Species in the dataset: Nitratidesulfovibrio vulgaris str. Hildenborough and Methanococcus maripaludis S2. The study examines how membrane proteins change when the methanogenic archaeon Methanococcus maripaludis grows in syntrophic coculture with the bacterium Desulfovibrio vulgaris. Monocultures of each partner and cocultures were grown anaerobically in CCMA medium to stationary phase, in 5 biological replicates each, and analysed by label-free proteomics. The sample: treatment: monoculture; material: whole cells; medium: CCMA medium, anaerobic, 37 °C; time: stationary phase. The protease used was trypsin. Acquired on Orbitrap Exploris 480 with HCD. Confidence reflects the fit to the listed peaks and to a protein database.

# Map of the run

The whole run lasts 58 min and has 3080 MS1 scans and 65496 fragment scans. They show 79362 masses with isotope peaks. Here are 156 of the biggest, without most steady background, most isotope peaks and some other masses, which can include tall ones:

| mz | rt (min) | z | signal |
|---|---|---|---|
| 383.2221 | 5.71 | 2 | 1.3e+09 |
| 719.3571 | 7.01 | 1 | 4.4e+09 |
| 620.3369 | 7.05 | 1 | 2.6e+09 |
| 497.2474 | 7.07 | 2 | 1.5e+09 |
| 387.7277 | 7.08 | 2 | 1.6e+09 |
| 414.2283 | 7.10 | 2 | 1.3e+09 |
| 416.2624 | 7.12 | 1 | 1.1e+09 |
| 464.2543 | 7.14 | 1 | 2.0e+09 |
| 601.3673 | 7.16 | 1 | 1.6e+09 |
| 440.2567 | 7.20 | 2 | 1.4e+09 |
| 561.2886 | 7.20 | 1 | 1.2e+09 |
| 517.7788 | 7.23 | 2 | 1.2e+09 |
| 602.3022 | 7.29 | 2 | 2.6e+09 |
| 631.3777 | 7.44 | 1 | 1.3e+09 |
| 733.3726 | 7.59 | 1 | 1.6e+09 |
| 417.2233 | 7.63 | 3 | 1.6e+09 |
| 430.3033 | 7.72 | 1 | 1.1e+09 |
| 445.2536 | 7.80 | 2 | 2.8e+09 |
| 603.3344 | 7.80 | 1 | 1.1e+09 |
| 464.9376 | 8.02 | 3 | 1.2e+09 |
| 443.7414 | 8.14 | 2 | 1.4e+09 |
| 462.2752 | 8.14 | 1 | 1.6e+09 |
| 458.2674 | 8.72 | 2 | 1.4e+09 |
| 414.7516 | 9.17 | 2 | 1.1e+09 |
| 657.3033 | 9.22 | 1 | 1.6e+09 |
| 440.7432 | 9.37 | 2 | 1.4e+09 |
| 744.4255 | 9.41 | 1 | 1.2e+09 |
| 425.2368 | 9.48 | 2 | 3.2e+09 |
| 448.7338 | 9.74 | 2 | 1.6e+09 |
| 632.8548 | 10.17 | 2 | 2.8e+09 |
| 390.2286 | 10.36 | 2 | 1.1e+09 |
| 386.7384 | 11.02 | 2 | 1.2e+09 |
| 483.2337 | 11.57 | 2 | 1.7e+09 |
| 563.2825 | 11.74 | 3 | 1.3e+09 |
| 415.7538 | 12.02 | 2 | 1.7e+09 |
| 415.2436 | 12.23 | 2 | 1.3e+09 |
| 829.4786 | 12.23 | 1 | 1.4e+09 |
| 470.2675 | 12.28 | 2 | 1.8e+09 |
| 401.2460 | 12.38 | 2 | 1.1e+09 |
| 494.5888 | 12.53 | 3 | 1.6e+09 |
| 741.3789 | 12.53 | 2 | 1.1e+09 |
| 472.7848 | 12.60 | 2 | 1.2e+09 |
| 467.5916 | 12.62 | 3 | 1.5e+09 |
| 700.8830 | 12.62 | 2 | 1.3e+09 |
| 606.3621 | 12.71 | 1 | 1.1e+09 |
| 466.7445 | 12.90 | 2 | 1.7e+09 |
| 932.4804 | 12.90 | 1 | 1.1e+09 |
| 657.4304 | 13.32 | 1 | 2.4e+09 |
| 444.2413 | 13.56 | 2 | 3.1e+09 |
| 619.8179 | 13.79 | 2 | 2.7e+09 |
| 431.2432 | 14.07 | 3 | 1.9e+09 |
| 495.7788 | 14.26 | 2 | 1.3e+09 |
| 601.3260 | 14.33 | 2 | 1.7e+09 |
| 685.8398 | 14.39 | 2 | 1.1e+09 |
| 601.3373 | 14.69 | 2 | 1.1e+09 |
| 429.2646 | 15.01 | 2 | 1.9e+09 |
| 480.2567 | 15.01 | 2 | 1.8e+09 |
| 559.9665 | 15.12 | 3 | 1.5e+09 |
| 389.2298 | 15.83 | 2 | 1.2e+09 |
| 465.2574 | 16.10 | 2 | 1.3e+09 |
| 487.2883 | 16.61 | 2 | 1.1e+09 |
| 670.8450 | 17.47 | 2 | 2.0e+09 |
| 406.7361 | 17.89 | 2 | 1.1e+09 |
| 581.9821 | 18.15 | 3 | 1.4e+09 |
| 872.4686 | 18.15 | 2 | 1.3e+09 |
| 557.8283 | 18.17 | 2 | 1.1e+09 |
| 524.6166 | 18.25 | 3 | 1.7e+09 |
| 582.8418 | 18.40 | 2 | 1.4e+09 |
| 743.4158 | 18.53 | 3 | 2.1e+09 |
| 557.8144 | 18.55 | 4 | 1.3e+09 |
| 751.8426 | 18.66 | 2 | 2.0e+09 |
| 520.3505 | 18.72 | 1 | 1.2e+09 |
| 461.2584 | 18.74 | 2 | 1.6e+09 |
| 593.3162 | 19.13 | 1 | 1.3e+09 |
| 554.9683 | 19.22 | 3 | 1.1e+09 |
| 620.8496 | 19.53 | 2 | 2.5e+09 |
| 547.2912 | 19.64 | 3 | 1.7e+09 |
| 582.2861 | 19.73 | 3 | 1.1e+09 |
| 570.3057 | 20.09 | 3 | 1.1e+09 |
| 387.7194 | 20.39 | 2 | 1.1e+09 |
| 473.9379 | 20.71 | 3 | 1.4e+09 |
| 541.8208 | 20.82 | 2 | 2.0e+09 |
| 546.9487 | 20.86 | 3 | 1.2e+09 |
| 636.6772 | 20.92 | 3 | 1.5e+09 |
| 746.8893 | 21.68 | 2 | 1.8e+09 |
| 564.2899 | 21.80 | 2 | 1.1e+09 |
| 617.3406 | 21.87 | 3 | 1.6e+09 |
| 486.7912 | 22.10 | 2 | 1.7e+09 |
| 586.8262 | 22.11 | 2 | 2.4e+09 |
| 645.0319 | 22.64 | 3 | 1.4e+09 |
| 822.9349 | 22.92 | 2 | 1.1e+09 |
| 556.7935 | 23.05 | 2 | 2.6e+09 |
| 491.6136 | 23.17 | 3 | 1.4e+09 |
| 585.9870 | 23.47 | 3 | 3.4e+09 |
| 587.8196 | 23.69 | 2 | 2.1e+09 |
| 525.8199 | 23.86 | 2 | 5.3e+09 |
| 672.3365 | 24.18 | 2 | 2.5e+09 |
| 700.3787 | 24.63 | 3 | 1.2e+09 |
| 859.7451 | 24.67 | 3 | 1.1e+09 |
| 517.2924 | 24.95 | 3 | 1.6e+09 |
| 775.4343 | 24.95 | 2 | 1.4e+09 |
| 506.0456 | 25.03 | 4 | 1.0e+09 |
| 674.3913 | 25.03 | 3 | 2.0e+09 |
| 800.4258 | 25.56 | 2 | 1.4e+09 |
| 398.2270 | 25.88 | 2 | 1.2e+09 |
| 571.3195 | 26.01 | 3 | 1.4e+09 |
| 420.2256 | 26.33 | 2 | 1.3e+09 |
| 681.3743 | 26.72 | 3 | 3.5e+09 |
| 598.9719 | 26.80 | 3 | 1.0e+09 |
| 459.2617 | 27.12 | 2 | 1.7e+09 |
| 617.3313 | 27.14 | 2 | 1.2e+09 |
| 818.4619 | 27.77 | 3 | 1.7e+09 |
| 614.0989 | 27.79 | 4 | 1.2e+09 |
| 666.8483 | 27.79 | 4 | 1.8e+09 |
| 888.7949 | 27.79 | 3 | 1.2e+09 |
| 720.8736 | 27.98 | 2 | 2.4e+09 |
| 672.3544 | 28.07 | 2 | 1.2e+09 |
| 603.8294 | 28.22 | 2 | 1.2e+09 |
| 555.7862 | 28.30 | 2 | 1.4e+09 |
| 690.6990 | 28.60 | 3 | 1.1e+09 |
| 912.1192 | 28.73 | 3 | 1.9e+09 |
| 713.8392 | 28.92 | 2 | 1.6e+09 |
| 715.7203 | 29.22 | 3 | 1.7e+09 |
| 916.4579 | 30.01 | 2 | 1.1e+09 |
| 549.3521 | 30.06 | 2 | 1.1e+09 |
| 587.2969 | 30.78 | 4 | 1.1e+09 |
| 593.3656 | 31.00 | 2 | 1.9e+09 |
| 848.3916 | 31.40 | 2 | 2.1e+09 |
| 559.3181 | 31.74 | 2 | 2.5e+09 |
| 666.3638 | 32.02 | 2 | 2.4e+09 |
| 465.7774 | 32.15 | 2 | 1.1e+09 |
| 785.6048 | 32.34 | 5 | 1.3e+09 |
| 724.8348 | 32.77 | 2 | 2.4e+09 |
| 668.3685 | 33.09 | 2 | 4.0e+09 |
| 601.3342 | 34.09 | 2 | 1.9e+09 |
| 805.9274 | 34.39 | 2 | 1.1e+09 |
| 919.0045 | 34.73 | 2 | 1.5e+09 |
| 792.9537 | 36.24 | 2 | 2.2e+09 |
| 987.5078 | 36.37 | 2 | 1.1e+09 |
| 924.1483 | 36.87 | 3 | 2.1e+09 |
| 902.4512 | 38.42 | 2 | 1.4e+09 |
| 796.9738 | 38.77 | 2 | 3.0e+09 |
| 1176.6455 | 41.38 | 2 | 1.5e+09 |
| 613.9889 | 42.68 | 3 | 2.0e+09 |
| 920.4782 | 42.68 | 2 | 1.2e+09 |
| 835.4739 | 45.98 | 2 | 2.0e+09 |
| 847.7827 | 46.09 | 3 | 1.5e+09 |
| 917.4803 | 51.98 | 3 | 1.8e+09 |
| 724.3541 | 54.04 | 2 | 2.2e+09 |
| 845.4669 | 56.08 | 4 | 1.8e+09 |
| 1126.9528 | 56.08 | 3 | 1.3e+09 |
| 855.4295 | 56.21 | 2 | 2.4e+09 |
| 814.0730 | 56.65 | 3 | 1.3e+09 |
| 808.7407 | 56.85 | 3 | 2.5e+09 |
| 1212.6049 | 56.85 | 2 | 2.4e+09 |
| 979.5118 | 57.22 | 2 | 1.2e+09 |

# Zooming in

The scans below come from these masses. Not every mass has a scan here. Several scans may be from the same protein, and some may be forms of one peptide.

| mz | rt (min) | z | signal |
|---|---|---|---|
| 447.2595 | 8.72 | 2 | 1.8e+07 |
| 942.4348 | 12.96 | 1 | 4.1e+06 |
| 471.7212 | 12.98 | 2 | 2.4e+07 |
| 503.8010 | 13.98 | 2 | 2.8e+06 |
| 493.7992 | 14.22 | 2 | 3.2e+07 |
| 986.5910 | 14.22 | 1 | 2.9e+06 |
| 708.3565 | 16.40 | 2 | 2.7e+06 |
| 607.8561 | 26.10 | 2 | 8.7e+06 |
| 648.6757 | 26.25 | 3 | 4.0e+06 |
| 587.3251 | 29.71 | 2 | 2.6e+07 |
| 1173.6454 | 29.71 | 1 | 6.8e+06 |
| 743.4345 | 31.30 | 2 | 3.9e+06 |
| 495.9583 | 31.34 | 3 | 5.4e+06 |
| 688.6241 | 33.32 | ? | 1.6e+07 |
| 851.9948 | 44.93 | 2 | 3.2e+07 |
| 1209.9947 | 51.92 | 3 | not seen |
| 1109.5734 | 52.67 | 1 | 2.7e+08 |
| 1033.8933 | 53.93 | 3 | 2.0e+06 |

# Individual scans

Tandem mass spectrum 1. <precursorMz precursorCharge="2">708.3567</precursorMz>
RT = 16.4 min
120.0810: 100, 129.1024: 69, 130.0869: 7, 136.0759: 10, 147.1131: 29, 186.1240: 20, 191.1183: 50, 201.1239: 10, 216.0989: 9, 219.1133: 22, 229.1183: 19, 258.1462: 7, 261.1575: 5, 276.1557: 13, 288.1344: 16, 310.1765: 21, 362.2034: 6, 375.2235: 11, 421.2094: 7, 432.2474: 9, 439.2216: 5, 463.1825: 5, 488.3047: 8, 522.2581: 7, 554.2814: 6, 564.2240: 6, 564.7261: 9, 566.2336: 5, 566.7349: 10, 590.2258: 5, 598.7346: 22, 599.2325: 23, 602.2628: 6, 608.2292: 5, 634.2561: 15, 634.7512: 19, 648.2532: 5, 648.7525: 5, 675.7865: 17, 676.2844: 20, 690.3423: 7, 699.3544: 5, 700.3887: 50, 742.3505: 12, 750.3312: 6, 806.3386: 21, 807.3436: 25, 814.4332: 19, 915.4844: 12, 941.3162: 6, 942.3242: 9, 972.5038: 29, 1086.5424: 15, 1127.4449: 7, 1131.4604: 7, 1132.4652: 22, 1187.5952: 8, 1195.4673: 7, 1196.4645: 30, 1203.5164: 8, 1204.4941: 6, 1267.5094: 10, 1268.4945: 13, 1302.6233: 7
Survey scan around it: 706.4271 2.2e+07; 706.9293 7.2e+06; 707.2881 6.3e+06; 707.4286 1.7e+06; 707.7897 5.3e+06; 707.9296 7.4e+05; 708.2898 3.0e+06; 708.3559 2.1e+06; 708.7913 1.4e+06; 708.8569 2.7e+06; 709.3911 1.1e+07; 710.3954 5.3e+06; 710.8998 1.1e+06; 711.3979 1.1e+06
Fragment matches:
ion	m/z
y1	147.1131
y2	276.1557
y3	375.2235
y4	488.3047
y6	700.3887
y7	814.4332
y8	915.4844
y9	972.5038
y10	1086.5424
y11	1187.5952
y12	1302.6233
b2	229.1183
y1-H2O	129.1024
y1-NH3	130.0869
y2-H2O	258.1462
a2	201.1239
prec-H2O++	699.3544
int PDLVE	554.2814
Likeliest peptide: LDTNGTNPDLVEK
How sure: 99%
Source protein: Pyruvate formate lyase activating enzyme (HNP85_000234, A0A8T4H3Y0)

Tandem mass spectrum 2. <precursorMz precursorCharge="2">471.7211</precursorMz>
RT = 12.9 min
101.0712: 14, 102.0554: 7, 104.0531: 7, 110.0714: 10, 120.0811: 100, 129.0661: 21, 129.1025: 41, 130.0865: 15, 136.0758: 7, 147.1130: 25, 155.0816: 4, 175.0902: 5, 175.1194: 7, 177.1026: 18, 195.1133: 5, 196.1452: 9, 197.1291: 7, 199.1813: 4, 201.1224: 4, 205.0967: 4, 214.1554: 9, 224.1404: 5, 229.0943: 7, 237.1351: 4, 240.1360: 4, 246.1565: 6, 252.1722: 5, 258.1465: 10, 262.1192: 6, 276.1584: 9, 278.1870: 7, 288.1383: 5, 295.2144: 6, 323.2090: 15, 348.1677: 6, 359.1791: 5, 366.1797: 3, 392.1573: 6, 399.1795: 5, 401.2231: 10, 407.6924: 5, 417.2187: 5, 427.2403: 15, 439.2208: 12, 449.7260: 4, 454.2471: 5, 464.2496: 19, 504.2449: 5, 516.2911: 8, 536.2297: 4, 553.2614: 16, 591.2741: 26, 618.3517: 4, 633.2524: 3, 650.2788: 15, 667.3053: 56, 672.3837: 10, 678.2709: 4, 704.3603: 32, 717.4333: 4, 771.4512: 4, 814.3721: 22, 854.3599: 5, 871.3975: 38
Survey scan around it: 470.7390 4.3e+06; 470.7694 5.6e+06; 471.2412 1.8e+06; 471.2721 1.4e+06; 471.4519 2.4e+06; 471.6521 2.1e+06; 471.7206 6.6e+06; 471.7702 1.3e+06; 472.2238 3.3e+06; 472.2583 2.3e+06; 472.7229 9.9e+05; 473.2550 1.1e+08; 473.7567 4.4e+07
Fragment matches:
ion	m/z
y1	147.1130
y2	276.1584
y3	439.2208
y4	553.2614
y5	667.3053
y6	814.3721
y6++	407.6924
y7	871.3975
b2	129.0661
y1-H2O	129.1025
y1-NH3	130.0865
y2-H2O	258.1465
y4-NH3	536.2297
y5-NH3	650.2788
y6-NH3++	399.1795
y7-NH3	854.3599
a2	101.0712
int GF-CO	177.1026
int GF	205.0967
int NN	229.0943
int FN	262.1192
int NNY	392.1573
Imm-E	102.0554
Imm-F	120.0811
Imm-Y	136.0758
Likeliest peptide: AGFNNYEK
How sure: 99%
Source protein: Pyruvate formate lyase activating enzyme (HNP85_000234, A0A8T4H3Y0)

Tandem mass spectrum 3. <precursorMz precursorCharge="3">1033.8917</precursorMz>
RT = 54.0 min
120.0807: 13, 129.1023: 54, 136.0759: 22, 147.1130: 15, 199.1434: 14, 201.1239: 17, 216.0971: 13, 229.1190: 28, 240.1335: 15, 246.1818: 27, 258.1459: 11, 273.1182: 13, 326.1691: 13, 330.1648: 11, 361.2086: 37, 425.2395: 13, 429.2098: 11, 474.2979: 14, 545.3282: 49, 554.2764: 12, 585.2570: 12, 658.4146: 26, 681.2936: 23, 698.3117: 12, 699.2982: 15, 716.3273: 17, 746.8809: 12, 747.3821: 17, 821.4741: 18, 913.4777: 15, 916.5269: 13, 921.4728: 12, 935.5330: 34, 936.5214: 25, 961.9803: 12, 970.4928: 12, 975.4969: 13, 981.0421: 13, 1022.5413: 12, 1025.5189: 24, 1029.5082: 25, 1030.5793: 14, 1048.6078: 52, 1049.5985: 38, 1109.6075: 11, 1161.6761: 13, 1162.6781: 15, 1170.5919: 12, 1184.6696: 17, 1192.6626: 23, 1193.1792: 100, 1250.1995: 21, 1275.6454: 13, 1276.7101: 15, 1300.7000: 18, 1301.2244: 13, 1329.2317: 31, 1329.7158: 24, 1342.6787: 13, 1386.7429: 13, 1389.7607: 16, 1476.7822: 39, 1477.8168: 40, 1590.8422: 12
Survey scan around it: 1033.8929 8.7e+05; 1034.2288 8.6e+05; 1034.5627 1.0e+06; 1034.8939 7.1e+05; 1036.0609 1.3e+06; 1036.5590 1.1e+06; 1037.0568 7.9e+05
Fragment matches:
ion	m/z
y1	147.1130
y2	246.1818
y3	361.2086
y4	474.2979
y5	545.3282
y6	658.4146
y7	821.4741
y8	935.5330
y9	1048.6078
y10	1161.6761
y12	1389.7607
y13	1476.7822
y21++	1192.6626
b2	229.1190
b3	330.1648
b7	716.3273
y1-H2O	129.1023
y9-H2O	1030.5793
b6-NH3	585.2570
b7-H2O	698.3117
b7-NH3	699.2982
b14-H2O++	746.8809
b14-NH3++	747.3821
a2	201.1239
int TN	216.0971
int EK-H2O	240.1335
int EK	258.1459
int TNG	273.1182
int PDL	326.1691
int PDLV	425.2395
int ISNN	429.2098
Imm-Y	136.0759
y10 M+1	1162.6781
Likeliest peptide: LDTNGTNPDLVEKLISNNLLNYIAIDVK
How sure: 99%
Source protein: Pyruvate formate lyase activating enzyme (HNP85_000234, A0A8T4H3Y0)

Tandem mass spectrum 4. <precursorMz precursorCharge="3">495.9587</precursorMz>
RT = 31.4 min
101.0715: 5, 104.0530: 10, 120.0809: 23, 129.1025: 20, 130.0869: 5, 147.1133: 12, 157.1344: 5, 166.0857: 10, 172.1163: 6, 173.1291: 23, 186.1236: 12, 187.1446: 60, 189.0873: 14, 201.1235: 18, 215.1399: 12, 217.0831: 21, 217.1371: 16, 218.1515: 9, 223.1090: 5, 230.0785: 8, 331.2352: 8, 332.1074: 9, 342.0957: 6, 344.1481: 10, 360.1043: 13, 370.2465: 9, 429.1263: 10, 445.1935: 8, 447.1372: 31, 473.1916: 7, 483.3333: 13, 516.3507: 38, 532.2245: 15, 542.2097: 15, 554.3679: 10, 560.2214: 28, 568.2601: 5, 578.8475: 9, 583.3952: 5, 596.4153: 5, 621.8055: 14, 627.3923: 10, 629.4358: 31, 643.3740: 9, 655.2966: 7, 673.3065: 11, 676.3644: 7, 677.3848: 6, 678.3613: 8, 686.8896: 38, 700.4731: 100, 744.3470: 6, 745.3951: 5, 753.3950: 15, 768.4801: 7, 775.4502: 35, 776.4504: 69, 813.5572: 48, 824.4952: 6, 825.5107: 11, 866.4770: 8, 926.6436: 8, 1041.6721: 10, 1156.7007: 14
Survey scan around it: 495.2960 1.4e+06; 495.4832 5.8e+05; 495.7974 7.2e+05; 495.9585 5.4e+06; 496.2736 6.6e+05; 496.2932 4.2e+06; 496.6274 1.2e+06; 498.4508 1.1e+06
Fragment matches:
ion	m/z
y1	147.1133
y2	218.1515
y3	331.2352
y5	516.3507
y6	629.4358
y7	700.4731
y8	813.5572
y9	926.6436
y10	1041.6721
y11	1156.7007
y11++	578.8475
y12++	643.3740
y13++	686.8896
b2	201.1235
b4	445.1935
b5	560.2214
b6	673.3065
y1-H2O	129.1025
y1-NH3	130.0869
b5-H2O	542.2097
b6-H2O	655.2966
a2	173.1291
a5	532.2245
int GK	186.1236
int SE-CO	189.0873
int SE	217.0831
int SED	332.1074
int EDD-H2O	342.0957
int DDL	344.1481
int EDD	360.1043
int ALGK	370.2465
int SEDD	447.1372
int EDDL	473.1916
Likeliest peptide: ISEDDLIALGKIAK
How sure: 99%
Source protein: Pyruvate formate lyase activating enzyme (HNP85_000234, A0A8T4H3Y0)

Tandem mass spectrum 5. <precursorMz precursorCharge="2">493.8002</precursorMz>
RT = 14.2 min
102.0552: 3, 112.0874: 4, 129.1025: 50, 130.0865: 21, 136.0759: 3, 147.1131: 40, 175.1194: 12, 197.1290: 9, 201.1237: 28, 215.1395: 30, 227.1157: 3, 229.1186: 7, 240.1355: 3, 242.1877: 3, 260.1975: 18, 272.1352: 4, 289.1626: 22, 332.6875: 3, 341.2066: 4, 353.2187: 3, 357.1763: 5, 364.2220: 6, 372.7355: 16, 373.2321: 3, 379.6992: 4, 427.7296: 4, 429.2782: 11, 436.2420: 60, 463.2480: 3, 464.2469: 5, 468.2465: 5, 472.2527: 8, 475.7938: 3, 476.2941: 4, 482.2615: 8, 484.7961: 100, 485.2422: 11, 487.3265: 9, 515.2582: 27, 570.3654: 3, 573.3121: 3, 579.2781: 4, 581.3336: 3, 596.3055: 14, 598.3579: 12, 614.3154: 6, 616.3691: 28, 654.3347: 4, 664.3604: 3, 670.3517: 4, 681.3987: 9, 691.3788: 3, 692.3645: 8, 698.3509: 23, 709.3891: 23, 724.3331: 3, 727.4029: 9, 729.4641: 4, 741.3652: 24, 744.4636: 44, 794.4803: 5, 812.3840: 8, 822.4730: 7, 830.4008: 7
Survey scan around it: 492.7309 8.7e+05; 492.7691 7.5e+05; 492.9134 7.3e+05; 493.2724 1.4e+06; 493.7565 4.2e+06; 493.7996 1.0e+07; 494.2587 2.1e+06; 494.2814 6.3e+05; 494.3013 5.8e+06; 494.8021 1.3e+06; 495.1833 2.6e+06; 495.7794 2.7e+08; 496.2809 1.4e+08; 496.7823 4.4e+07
Fragment matches:
ion	m/z
y1	147.1131
y2	260.1975
y4	487.3265
y5	616.3691
y6	744.4636
y6++	372.7355
y7++	429.2782
b5	614.3154
b6	727.4029
y1-H2O	129.1025
y1-NH3	130.0865
y2-H2O	242.1877
y5-H2O	598.3579
y6-NH3++	364.2220
b3-H2O	353.2187
b4-H2O	482.2615
b5-H2O	596.3055
b6-H2O	709.3891
b7-H2O	822.4730
a1	102.0552
a2	215.1395
prec-H2O++	484.7961
int ENI	357.1763
Likeliest peptide: EIKENILK
How sure: 99%
Source protein: Pyruvate formate lyase activating enzyme (HNP85_000234, A0A8T4H3Y0)

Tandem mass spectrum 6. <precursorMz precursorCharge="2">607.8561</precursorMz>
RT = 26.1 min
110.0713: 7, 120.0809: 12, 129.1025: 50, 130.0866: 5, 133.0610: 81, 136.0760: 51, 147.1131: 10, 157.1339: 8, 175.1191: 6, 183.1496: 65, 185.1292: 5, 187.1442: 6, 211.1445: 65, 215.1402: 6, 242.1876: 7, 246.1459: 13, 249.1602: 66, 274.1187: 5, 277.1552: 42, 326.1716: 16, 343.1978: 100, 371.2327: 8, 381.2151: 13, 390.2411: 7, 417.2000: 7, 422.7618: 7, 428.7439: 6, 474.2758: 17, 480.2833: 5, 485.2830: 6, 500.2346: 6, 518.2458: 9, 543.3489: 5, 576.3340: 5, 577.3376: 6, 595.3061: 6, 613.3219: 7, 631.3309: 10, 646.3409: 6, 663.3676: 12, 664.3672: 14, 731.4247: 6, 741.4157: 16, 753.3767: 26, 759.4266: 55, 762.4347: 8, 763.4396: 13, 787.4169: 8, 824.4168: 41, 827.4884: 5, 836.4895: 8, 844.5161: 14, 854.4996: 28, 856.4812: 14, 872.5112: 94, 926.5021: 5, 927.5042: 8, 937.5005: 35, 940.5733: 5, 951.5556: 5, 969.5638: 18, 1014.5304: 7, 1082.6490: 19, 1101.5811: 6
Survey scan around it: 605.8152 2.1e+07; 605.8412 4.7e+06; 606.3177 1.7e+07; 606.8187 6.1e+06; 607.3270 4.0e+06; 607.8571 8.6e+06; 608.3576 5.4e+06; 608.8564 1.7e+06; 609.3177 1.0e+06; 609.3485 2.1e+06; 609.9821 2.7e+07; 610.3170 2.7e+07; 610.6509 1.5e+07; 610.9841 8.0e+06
Fragment matches:
ion	m/z
y1	133.0610
y2	246.1459
y3	343.1978
b2	242.1876
b5	543.3489
b7	759.4266
b8	872.5112
b9	969.5638
b9++	485.2830
b10	1082.6490
y3-NH3	326.1716
b7-H2O	741.4157
b8-H2O	854.4996
b9-H2O	951.5556
a8	844.5161
int LSSE	417.2000
Likeliest peptide: IKTLSSEIPIN
How sure: 95%
Source protein: Pyruvate formate lyase activating enzyme (HNP85_000234, A0A8T4H3Y0)

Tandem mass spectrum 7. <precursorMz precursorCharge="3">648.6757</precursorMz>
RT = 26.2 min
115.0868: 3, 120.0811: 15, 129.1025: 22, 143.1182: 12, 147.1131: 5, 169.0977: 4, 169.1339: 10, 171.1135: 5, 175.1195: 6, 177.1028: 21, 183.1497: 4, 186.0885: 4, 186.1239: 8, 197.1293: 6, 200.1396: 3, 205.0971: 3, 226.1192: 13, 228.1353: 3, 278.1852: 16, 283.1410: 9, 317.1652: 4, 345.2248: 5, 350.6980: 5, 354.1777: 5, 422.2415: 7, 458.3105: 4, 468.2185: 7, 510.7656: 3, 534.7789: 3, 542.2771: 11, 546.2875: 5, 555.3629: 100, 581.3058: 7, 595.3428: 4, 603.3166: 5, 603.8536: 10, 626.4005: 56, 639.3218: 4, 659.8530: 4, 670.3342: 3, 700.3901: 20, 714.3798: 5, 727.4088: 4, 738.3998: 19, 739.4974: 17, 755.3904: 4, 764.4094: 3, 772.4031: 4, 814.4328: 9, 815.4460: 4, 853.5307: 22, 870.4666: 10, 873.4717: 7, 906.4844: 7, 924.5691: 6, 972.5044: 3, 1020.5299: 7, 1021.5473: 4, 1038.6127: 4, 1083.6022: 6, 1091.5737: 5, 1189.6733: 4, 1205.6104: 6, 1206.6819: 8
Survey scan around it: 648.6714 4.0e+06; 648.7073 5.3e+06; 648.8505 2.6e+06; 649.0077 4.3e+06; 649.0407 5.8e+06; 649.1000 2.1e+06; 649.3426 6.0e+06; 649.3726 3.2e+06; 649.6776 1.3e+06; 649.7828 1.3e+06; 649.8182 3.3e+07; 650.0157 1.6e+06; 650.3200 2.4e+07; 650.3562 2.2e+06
Compared with scan 1, this peptide measures about 528.31 Da heavier. Recurring here: that scan's y1, y6 and y7.
Fragment matches:
ion	m/z
y1	147.1131
y6	700.3901
y6++	350.6980
y7	814.4328
y14++	772.4031
y16++	870.4666
b2	205.0971
y1-H2O	129.1025
a2	177.1028
prec++	972.5044
Imm-F	120.0811
Likeliest peptide: GFPVKLDTNGTNPDLVEK
How sure: 90%
Source protein: Pyruvate formate lyase activating enzyme (HNP85_000234, A0A8T4H3Y0)
Probable co-eluting peptide: GKMPQPVPANANLAPLVAR, charge 3, m/z 648.70; its peaks: y1 175.1195, b2 186.1239, b3 317.1652, y3 345.2248, y4 458.3105, b5 542.2771, y5 555.3629, y6 626.4005, b7 738.3998, y8 853.5307, b9 906.4844, y9 924.5691, b10 1020.5299, y10 1038.6127, b11 1091.5737, b12 1205.6104

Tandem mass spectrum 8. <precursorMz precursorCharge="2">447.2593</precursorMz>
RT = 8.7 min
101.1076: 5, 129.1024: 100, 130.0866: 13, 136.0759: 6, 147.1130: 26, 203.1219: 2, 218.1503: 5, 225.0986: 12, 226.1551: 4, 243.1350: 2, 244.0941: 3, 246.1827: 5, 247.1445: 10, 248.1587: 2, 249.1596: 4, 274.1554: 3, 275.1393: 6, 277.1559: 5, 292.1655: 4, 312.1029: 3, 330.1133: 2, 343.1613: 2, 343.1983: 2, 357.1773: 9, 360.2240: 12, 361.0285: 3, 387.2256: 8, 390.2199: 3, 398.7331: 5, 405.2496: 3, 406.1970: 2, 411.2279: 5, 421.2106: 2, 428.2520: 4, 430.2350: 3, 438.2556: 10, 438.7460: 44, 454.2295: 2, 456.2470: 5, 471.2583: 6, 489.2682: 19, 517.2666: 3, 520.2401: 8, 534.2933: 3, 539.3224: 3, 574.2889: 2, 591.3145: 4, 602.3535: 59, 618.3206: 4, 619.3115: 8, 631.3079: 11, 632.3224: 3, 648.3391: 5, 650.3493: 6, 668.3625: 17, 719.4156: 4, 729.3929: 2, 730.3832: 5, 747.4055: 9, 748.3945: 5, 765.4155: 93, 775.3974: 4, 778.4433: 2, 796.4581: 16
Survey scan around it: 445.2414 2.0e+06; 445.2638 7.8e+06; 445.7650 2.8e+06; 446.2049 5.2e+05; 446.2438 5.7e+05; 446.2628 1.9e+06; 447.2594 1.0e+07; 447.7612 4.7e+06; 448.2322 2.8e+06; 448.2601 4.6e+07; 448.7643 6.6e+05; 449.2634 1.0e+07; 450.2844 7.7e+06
Fragment matches:
ion	m/z
y1	147.1130
y2	246.1827
y3	360.2240
y4	489.2682
y5	602.3535
y6	765.4155
b2	292.1655
b3	405.2496
b4	534.2933
b5	648.3391
b6	747.4055
y1-H2O	129.1024
y1-NH3	130.0866
y3-NH3	343.1983
y4-H2O	471.2583
y6-NH3	748.3945
b2-H2O	274.1554
b2-NH3	275.1393
b4-NH3	517.2666
b5-NH3	631.3079
b6-H2O	729.3929
b6-NH3	730.3832
a1	101.1076
prec-H2O++	438.2556
prec-NH3++	438.7460
int IE	243.1350
int EN	244.0941
int YI-CO	249.1596
int YI	277.1559
int ENV	343.1613
int IEN	357.1773
int YIE	406.1970
int IENV	456.2470
int YIEN	520.2401
Imm-Y	136.0759
Likeliest peptide: KYIENVK
How sure: 99%
Source protein: Pyruvate formate lyase activating enzyme (HNP85_000234, A0A8T4H3Y0)

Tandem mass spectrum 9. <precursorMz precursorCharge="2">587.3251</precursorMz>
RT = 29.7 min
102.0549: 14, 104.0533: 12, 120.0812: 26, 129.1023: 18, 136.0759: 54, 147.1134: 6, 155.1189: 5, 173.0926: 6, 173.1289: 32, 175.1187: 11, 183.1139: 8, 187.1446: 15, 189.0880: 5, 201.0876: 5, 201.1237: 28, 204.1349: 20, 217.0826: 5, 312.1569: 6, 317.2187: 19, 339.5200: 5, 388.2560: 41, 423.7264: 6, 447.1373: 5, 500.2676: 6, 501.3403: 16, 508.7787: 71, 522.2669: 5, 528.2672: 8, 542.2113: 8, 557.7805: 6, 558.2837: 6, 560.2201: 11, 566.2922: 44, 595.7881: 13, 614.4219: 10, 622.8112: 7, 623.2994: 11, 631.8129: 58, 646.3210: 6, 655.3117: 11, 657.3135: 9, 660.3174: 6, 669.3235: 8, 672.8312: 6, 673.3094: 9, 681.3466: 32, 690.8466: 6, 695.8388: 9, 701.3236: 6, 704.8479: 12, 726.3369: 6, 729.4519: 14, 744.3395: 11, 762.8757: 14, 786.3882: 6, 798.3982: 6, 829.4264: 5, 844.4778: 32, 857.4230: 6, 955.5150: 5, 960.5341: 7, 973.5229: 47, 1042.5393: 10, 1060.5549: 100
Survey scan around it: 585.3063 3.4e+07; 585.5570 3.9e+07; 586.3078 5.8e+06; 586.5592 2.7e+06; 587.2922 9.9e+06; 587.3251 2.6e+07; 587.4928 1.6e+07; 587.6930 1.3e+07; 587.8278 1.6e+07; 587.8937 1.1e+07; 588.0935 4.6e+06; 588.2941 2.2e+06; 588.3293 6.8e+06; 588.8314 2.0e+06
Against scan 4, the neutral mass is about 312.22 Da lighter. Recurring here: scan 4's b2, b5, b6 and y1. Moved by the same mass: that scan's y5 to 204.1349 (y2 here), y6 to 317.2187 (y3 here), y7 to 388.2560 (y4 here), y8 to 501.3403 (y5 here), y9 to 614.4219 (y6 here).
Fragment matches:
ion	m/z
y1	147.1134
y2	204.1349
y3	317.2187
y4	388.2560
y5	501.3403
y6	614.4219
y7	729.4519
y8	844.4778
y9	973.5229
y10	1060.5549
b2	201.1237
b5	560.2201
b6	673.3094
b7	786.3882
b8	857.4230
y1-H2O	129.1023
y9-H2O	955.5150
y10-H2O	1042.5393
y10-NH3++	522.2669
b2-H2O	183.1139
b3-H2O	312.1569
b5-H2O	542.2113
a2	173.1289
a8	829.4264
int SE-CO	189.0880
int SE	217.0826
int SEDD	447.1373
Imm-E	102.0549
Likeliest peptide: ISEDDLIALGK
How sure: 99%
Source protein: Pyruvate formate lyase activating enzyme (HNP85_000234, A0A8T4H3Y0)

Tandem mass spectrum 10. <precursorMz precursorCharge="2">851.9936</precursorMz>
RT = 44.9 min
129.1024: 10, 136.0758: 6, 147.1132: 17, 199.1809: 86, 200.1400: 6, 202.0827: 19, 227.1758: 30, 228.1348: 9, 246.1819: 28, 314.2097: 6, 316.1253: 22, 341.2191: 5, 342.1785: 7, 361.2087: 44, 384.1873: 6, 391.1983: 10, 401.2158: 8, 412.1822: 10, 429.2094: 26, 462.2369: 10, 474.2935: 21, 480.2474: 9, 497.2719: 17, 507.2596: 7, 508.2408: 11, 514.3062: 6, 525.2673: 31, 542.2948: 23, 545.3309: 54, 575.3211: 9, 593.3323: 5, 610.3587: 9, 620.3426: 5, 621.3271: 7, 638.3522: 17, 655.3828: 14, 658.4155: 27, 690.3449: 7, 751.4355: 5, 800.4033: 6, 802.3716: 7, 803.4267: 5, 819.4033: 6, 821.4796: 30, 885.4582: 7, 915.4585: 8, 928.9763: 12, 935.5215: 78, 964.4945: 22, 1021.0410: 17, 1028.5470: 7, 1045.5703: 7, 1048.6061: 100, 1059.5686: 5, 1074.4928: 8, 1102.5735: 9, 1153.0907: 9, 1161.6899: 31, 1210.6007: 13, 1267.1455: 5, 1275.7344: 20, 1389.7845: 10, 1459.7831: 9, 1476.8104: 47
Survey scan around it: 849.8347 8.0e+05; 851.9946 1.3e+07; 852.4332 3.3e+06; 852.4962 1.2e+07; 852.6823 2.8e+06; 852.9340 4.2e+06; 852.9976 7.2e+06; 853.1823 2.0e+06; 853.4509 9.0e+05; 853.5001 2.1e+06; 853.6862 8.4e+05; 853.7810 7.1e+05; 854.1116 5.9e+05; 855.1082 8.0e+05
Compared with scan 3, the neutral mass is about 1396.68 Da lighter. The peaks in common include scan 3's y5, y6, y7, y8, y9, y10, y12 and y13.
Fragment matches:
ion	m/z
y1	147.1132
y2	246.1819
y3	361.2087
y4	474.2935
y5	545.3309
y6	658.4155
y7	821.4796
y8	935.5215
y9	1048.6061
y10	1161.6899
y11	1275.7344
y12	1389.7845
y13	1476.8104
b2	227.1758
b3	314.2097
b5	542.2948
b6	655.3828
b9	1045.5703
y1-H2O	129.1024
y13-NH3	1459.7831
b5-NH3	525.2673
b6-NH3	638.3522
b7-NH3	751.4355
b9-NH3	1028.5470
a2	199.1809
int NL-CO	200.1400
int SN	202.0827
int NL	228.1348
int SNN	316.1253
int NLL	341.2191
int NNL	342.1785
int LNY	391.1983
int ISNN	429.2094
int NYIA	462.2369
Imm-Y	136.0758
Likeliest peptide: LISNNLLNYIAIDVK
How sure: 99%
Source protein: Pyruvate formate lyase activating enzyme (HNP85_000234, A0A8T4H3Y0)

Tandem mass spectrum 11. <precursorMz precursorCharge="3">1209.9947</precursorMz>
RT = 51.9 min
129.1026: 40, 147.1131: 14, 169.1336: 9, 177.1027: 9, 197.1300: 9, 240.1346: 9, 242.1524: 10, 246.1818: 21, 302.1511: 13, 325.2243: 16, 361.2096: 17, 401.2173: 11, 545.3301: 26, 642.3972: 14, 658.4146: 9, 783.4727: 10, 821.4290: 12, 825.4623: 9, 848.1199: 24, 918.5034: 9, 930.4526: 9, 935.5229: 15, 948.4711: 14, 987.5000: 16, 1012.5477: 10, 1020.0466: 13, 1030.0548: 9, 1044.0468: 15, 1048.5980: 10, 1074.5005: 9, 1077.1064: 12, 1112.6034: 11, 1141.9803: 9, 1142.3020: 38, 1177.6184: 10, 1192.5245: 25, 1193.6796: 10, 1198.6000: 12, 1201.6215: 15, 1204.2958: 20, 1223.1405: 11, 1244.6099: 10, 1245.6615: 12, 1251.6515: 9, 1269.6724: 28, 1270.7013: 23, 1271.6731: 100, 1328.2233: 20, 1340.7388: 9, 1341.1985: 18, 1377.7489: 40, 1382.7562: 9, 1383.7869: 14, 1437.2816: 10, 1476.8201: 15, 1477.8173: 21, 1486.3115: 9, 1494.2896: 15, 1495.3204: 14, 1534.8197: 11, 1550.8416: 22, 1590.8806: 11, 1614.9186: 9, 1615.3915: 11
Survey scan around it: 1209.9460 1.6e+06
Compared with scan 3, the neutral mass is about 528.31 Da heavier. The peaks in common include scan 3's y1, y2, y3, y5, y6, y8 and y9.
Fragment matches:
ion	m/z
y1	147.1131
y2	246.1818
y3	361.2096
y5	545.3301
y6	658.4146
y8	935.5229
y9	1048.5980
y13	1476.8201
b3	302.1511
b4	401.2173
b6	642.3972
b19++	1020.0466
y1-H2O	129.1026
y8-NH3	918.5034
a2	177.1027
int PVK	325.2243
y13 M+1	1477.8173
Likeliest peptide: GFPVKLDTNGTNPDLVEKLISNNLLNYIAIDVK
How sure: 90%
Source protein: Pyruvate formate lyase activating enzyme (HNP85_000234, A0A8T4H3Y0)

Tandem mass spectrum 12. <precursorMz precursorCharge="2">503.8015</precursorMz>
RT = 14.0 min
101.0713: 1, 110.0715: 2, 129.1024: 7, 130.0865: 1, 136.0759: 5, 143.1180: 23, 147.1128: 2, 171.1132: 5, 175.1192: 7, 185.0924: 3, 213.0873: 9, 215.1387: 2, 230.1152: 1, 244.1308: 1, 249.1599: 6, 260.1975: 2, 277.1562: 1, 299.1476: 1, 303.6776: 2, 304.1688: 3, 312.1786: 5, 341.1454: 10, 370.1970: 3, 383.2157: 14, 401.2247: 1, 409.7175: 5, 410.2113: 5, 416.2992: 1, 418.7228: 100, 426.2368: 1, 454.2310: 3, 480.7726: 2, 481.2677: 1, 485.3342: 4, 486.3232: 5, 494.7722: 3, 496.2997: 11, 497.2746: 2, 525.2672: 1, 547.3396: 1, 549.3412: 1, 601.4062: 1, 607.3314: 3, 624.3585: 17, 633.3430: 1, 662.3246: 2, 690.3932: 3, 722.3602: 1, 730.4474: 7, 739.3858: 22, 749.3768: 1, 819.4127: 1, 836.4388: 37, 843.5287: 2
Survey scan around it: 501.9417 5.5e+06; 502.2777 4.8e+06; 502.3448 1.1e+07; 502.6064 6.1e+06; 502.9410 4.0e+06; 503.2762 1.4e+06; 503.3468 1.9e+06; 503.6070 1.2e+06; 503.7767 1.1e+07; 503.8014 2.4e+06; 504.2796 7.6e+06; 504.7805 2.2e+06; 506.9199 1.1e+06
Fragment matches:
ion	m/z
y1	147.1128
y2	260.1975
y5	601.4062
y6	730.4474
y7	843.5287
b2	277.1562
y1-H2O	129.1024
y1-NH3	130.0865
a2	249.1599
Imm-Y	136.0759
Likeliest peptide: YIENVKIK
How sure: 90%
Source protein: Pyruvate formate lyase activating enzyme (HNP85_000234, A0A8T4H3Y0)

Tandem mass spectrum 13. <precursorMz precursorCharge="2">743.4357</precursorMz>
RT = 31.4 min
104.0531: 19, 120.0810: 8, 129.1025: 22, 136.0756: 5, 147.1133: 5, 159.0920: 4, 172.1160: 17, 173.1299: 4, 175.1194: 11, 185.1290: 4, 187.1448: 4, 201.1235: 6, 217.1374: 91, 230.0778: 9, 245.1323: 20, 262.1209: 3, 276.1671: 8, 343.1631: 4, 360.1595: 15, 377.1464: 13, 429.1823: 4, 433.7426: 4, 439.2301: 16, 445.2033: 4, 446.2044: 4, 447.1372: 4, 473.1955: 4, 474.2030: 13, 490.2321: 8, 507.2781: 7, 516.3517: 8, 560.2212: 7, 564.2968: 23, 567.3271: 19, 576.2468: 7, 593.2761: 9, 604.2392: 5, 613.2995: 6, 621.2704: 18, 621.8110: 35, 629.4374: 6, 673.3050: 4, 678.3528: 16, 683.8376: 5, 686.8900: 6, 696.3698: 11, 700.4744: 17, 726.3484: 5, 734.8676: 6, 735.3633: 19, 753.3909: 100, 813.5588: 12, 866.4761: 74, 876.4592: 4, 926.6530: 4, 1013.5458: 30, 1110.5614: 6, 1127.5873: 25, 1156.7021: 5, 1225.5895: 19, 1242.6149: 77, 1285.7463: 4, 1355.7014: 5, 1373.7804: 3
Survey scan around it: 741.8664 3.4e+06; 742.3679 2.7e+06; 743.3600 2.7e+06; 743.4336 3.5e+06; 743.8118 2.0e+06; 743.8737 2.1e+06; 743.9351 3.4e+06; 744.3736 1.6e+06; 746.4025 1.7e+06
Same neutral mass as scan 4, in a different charge state and at about the same time. Recurring here: scan 4's b6, y1, y5, y6, y7, y8, y11 and y13++.
Fragment matches:
ion	m/z
y1	147.1133
y5	516.3517
y6	629.4374
y7	700.4744
y8	813.5588
y11	1156.7021
y12	1285.7463
y13++	686.8900
b2	201.1235
b5	560.2212
b6	673.3050
y1-H2O	129.1025
a2	173.1299
Likeliest peptide: ISEDDLIALGKIAK
How sure: 90%
Source protein: Pyruvate formate lyase activating enzyme (HNP85_000234, A0A8T4H3Y0)

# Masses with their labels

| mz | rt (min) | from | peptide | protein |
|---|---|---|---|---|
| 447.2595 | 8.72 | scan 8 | KYIENVK | Pyruvate formate lyase activating enzyme (A0A8T4H3Y0) |
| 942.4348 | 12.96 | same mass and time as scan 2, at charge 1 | AGFNNYEK | Pyruvate formate lyase activating enzyme (A0A8T4H3Y0) |
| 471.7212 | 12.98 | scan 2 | AGFNNYEK | Pyruvate formate lyase activating enzyme (A0A8T4H3Y0) |
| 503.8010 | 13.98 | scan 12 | YIENVKIK | Pyruvate formate lyase activating enzyme (A0A8T4H3Y0) |
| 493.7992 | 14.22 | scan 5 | EIKENILK | Pyruvate formate lyase activating enzyme (A0A8T4H3Y0) |
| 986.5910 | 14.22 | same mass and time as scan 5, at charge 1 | EIKENILK | Pyruvate formate lyase activating enzyme (A0A8T4H3Y0) |
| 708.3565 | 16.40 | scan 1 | LDTNGTNPDLVEK | Pyruvate formate lyase activating enzyme (A0A8T4H3Y0) |
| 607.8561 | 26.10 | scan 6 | IKTLSSEIPIN | Pyruvate formate lyase activating enzyme (A0A8T4H3Y0) |
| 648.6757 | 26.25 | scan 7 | GFPVKLDTNGTNPDLVEK | Pyruvate formate lyase activating enzyme (A0A8T4H3Y0) |
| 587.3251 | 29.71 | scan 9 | ISEDDLIALGK | Pyruvate formate lyase activating enzyme (A0A8T4H3Y0) |
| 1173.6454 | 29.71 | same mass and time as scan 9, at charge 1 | ISEDDLIALGK | Pyruvate formate lyase activating enzyme (A0A8T4H3Y0) |
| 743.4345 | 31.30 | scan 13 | ISEDDLIALGKIAK | Pyruvate formate lyase activating enzyme (A0A8T4H3Y0) |
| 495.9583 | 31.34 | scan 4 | ISEDDLIALGKIAK | Pyruvate formate lyase activating enzyme (A0A8T4H3Y0) |
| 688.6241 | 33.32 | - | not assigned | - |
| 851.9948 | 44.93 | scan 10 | LISNNLLNYIAIDVK | Pyruvate formate lyase activating enzyme (A0A8T4H3Y0) |
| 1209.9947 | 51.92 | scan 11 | GFPVKLDTNGTNPDLVEKLISNNLLNYIAIDVK | Pyruvate formate lyase activating enzyme (A0A8T4H3Y0) |
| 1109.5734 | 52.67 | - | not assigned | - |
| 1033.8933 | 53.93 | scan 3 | LDTNGTNPDLVEKLISNNLLNYIAIDVK | Pyruvate formate lyase activating enzyme (A0A8T4H3Y0) |

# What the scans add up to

- Scans 1, 2, 3, 4, 5, 6, 7, 8, 9, 10, 11, 12 and 13: 12 peptides of Pyruvate formate lyase activating enzyme (HNP85_000234, A0A8T4H3Y0). These scans cover residues 89-129, 136-143 and 205-236 of its 236 residues.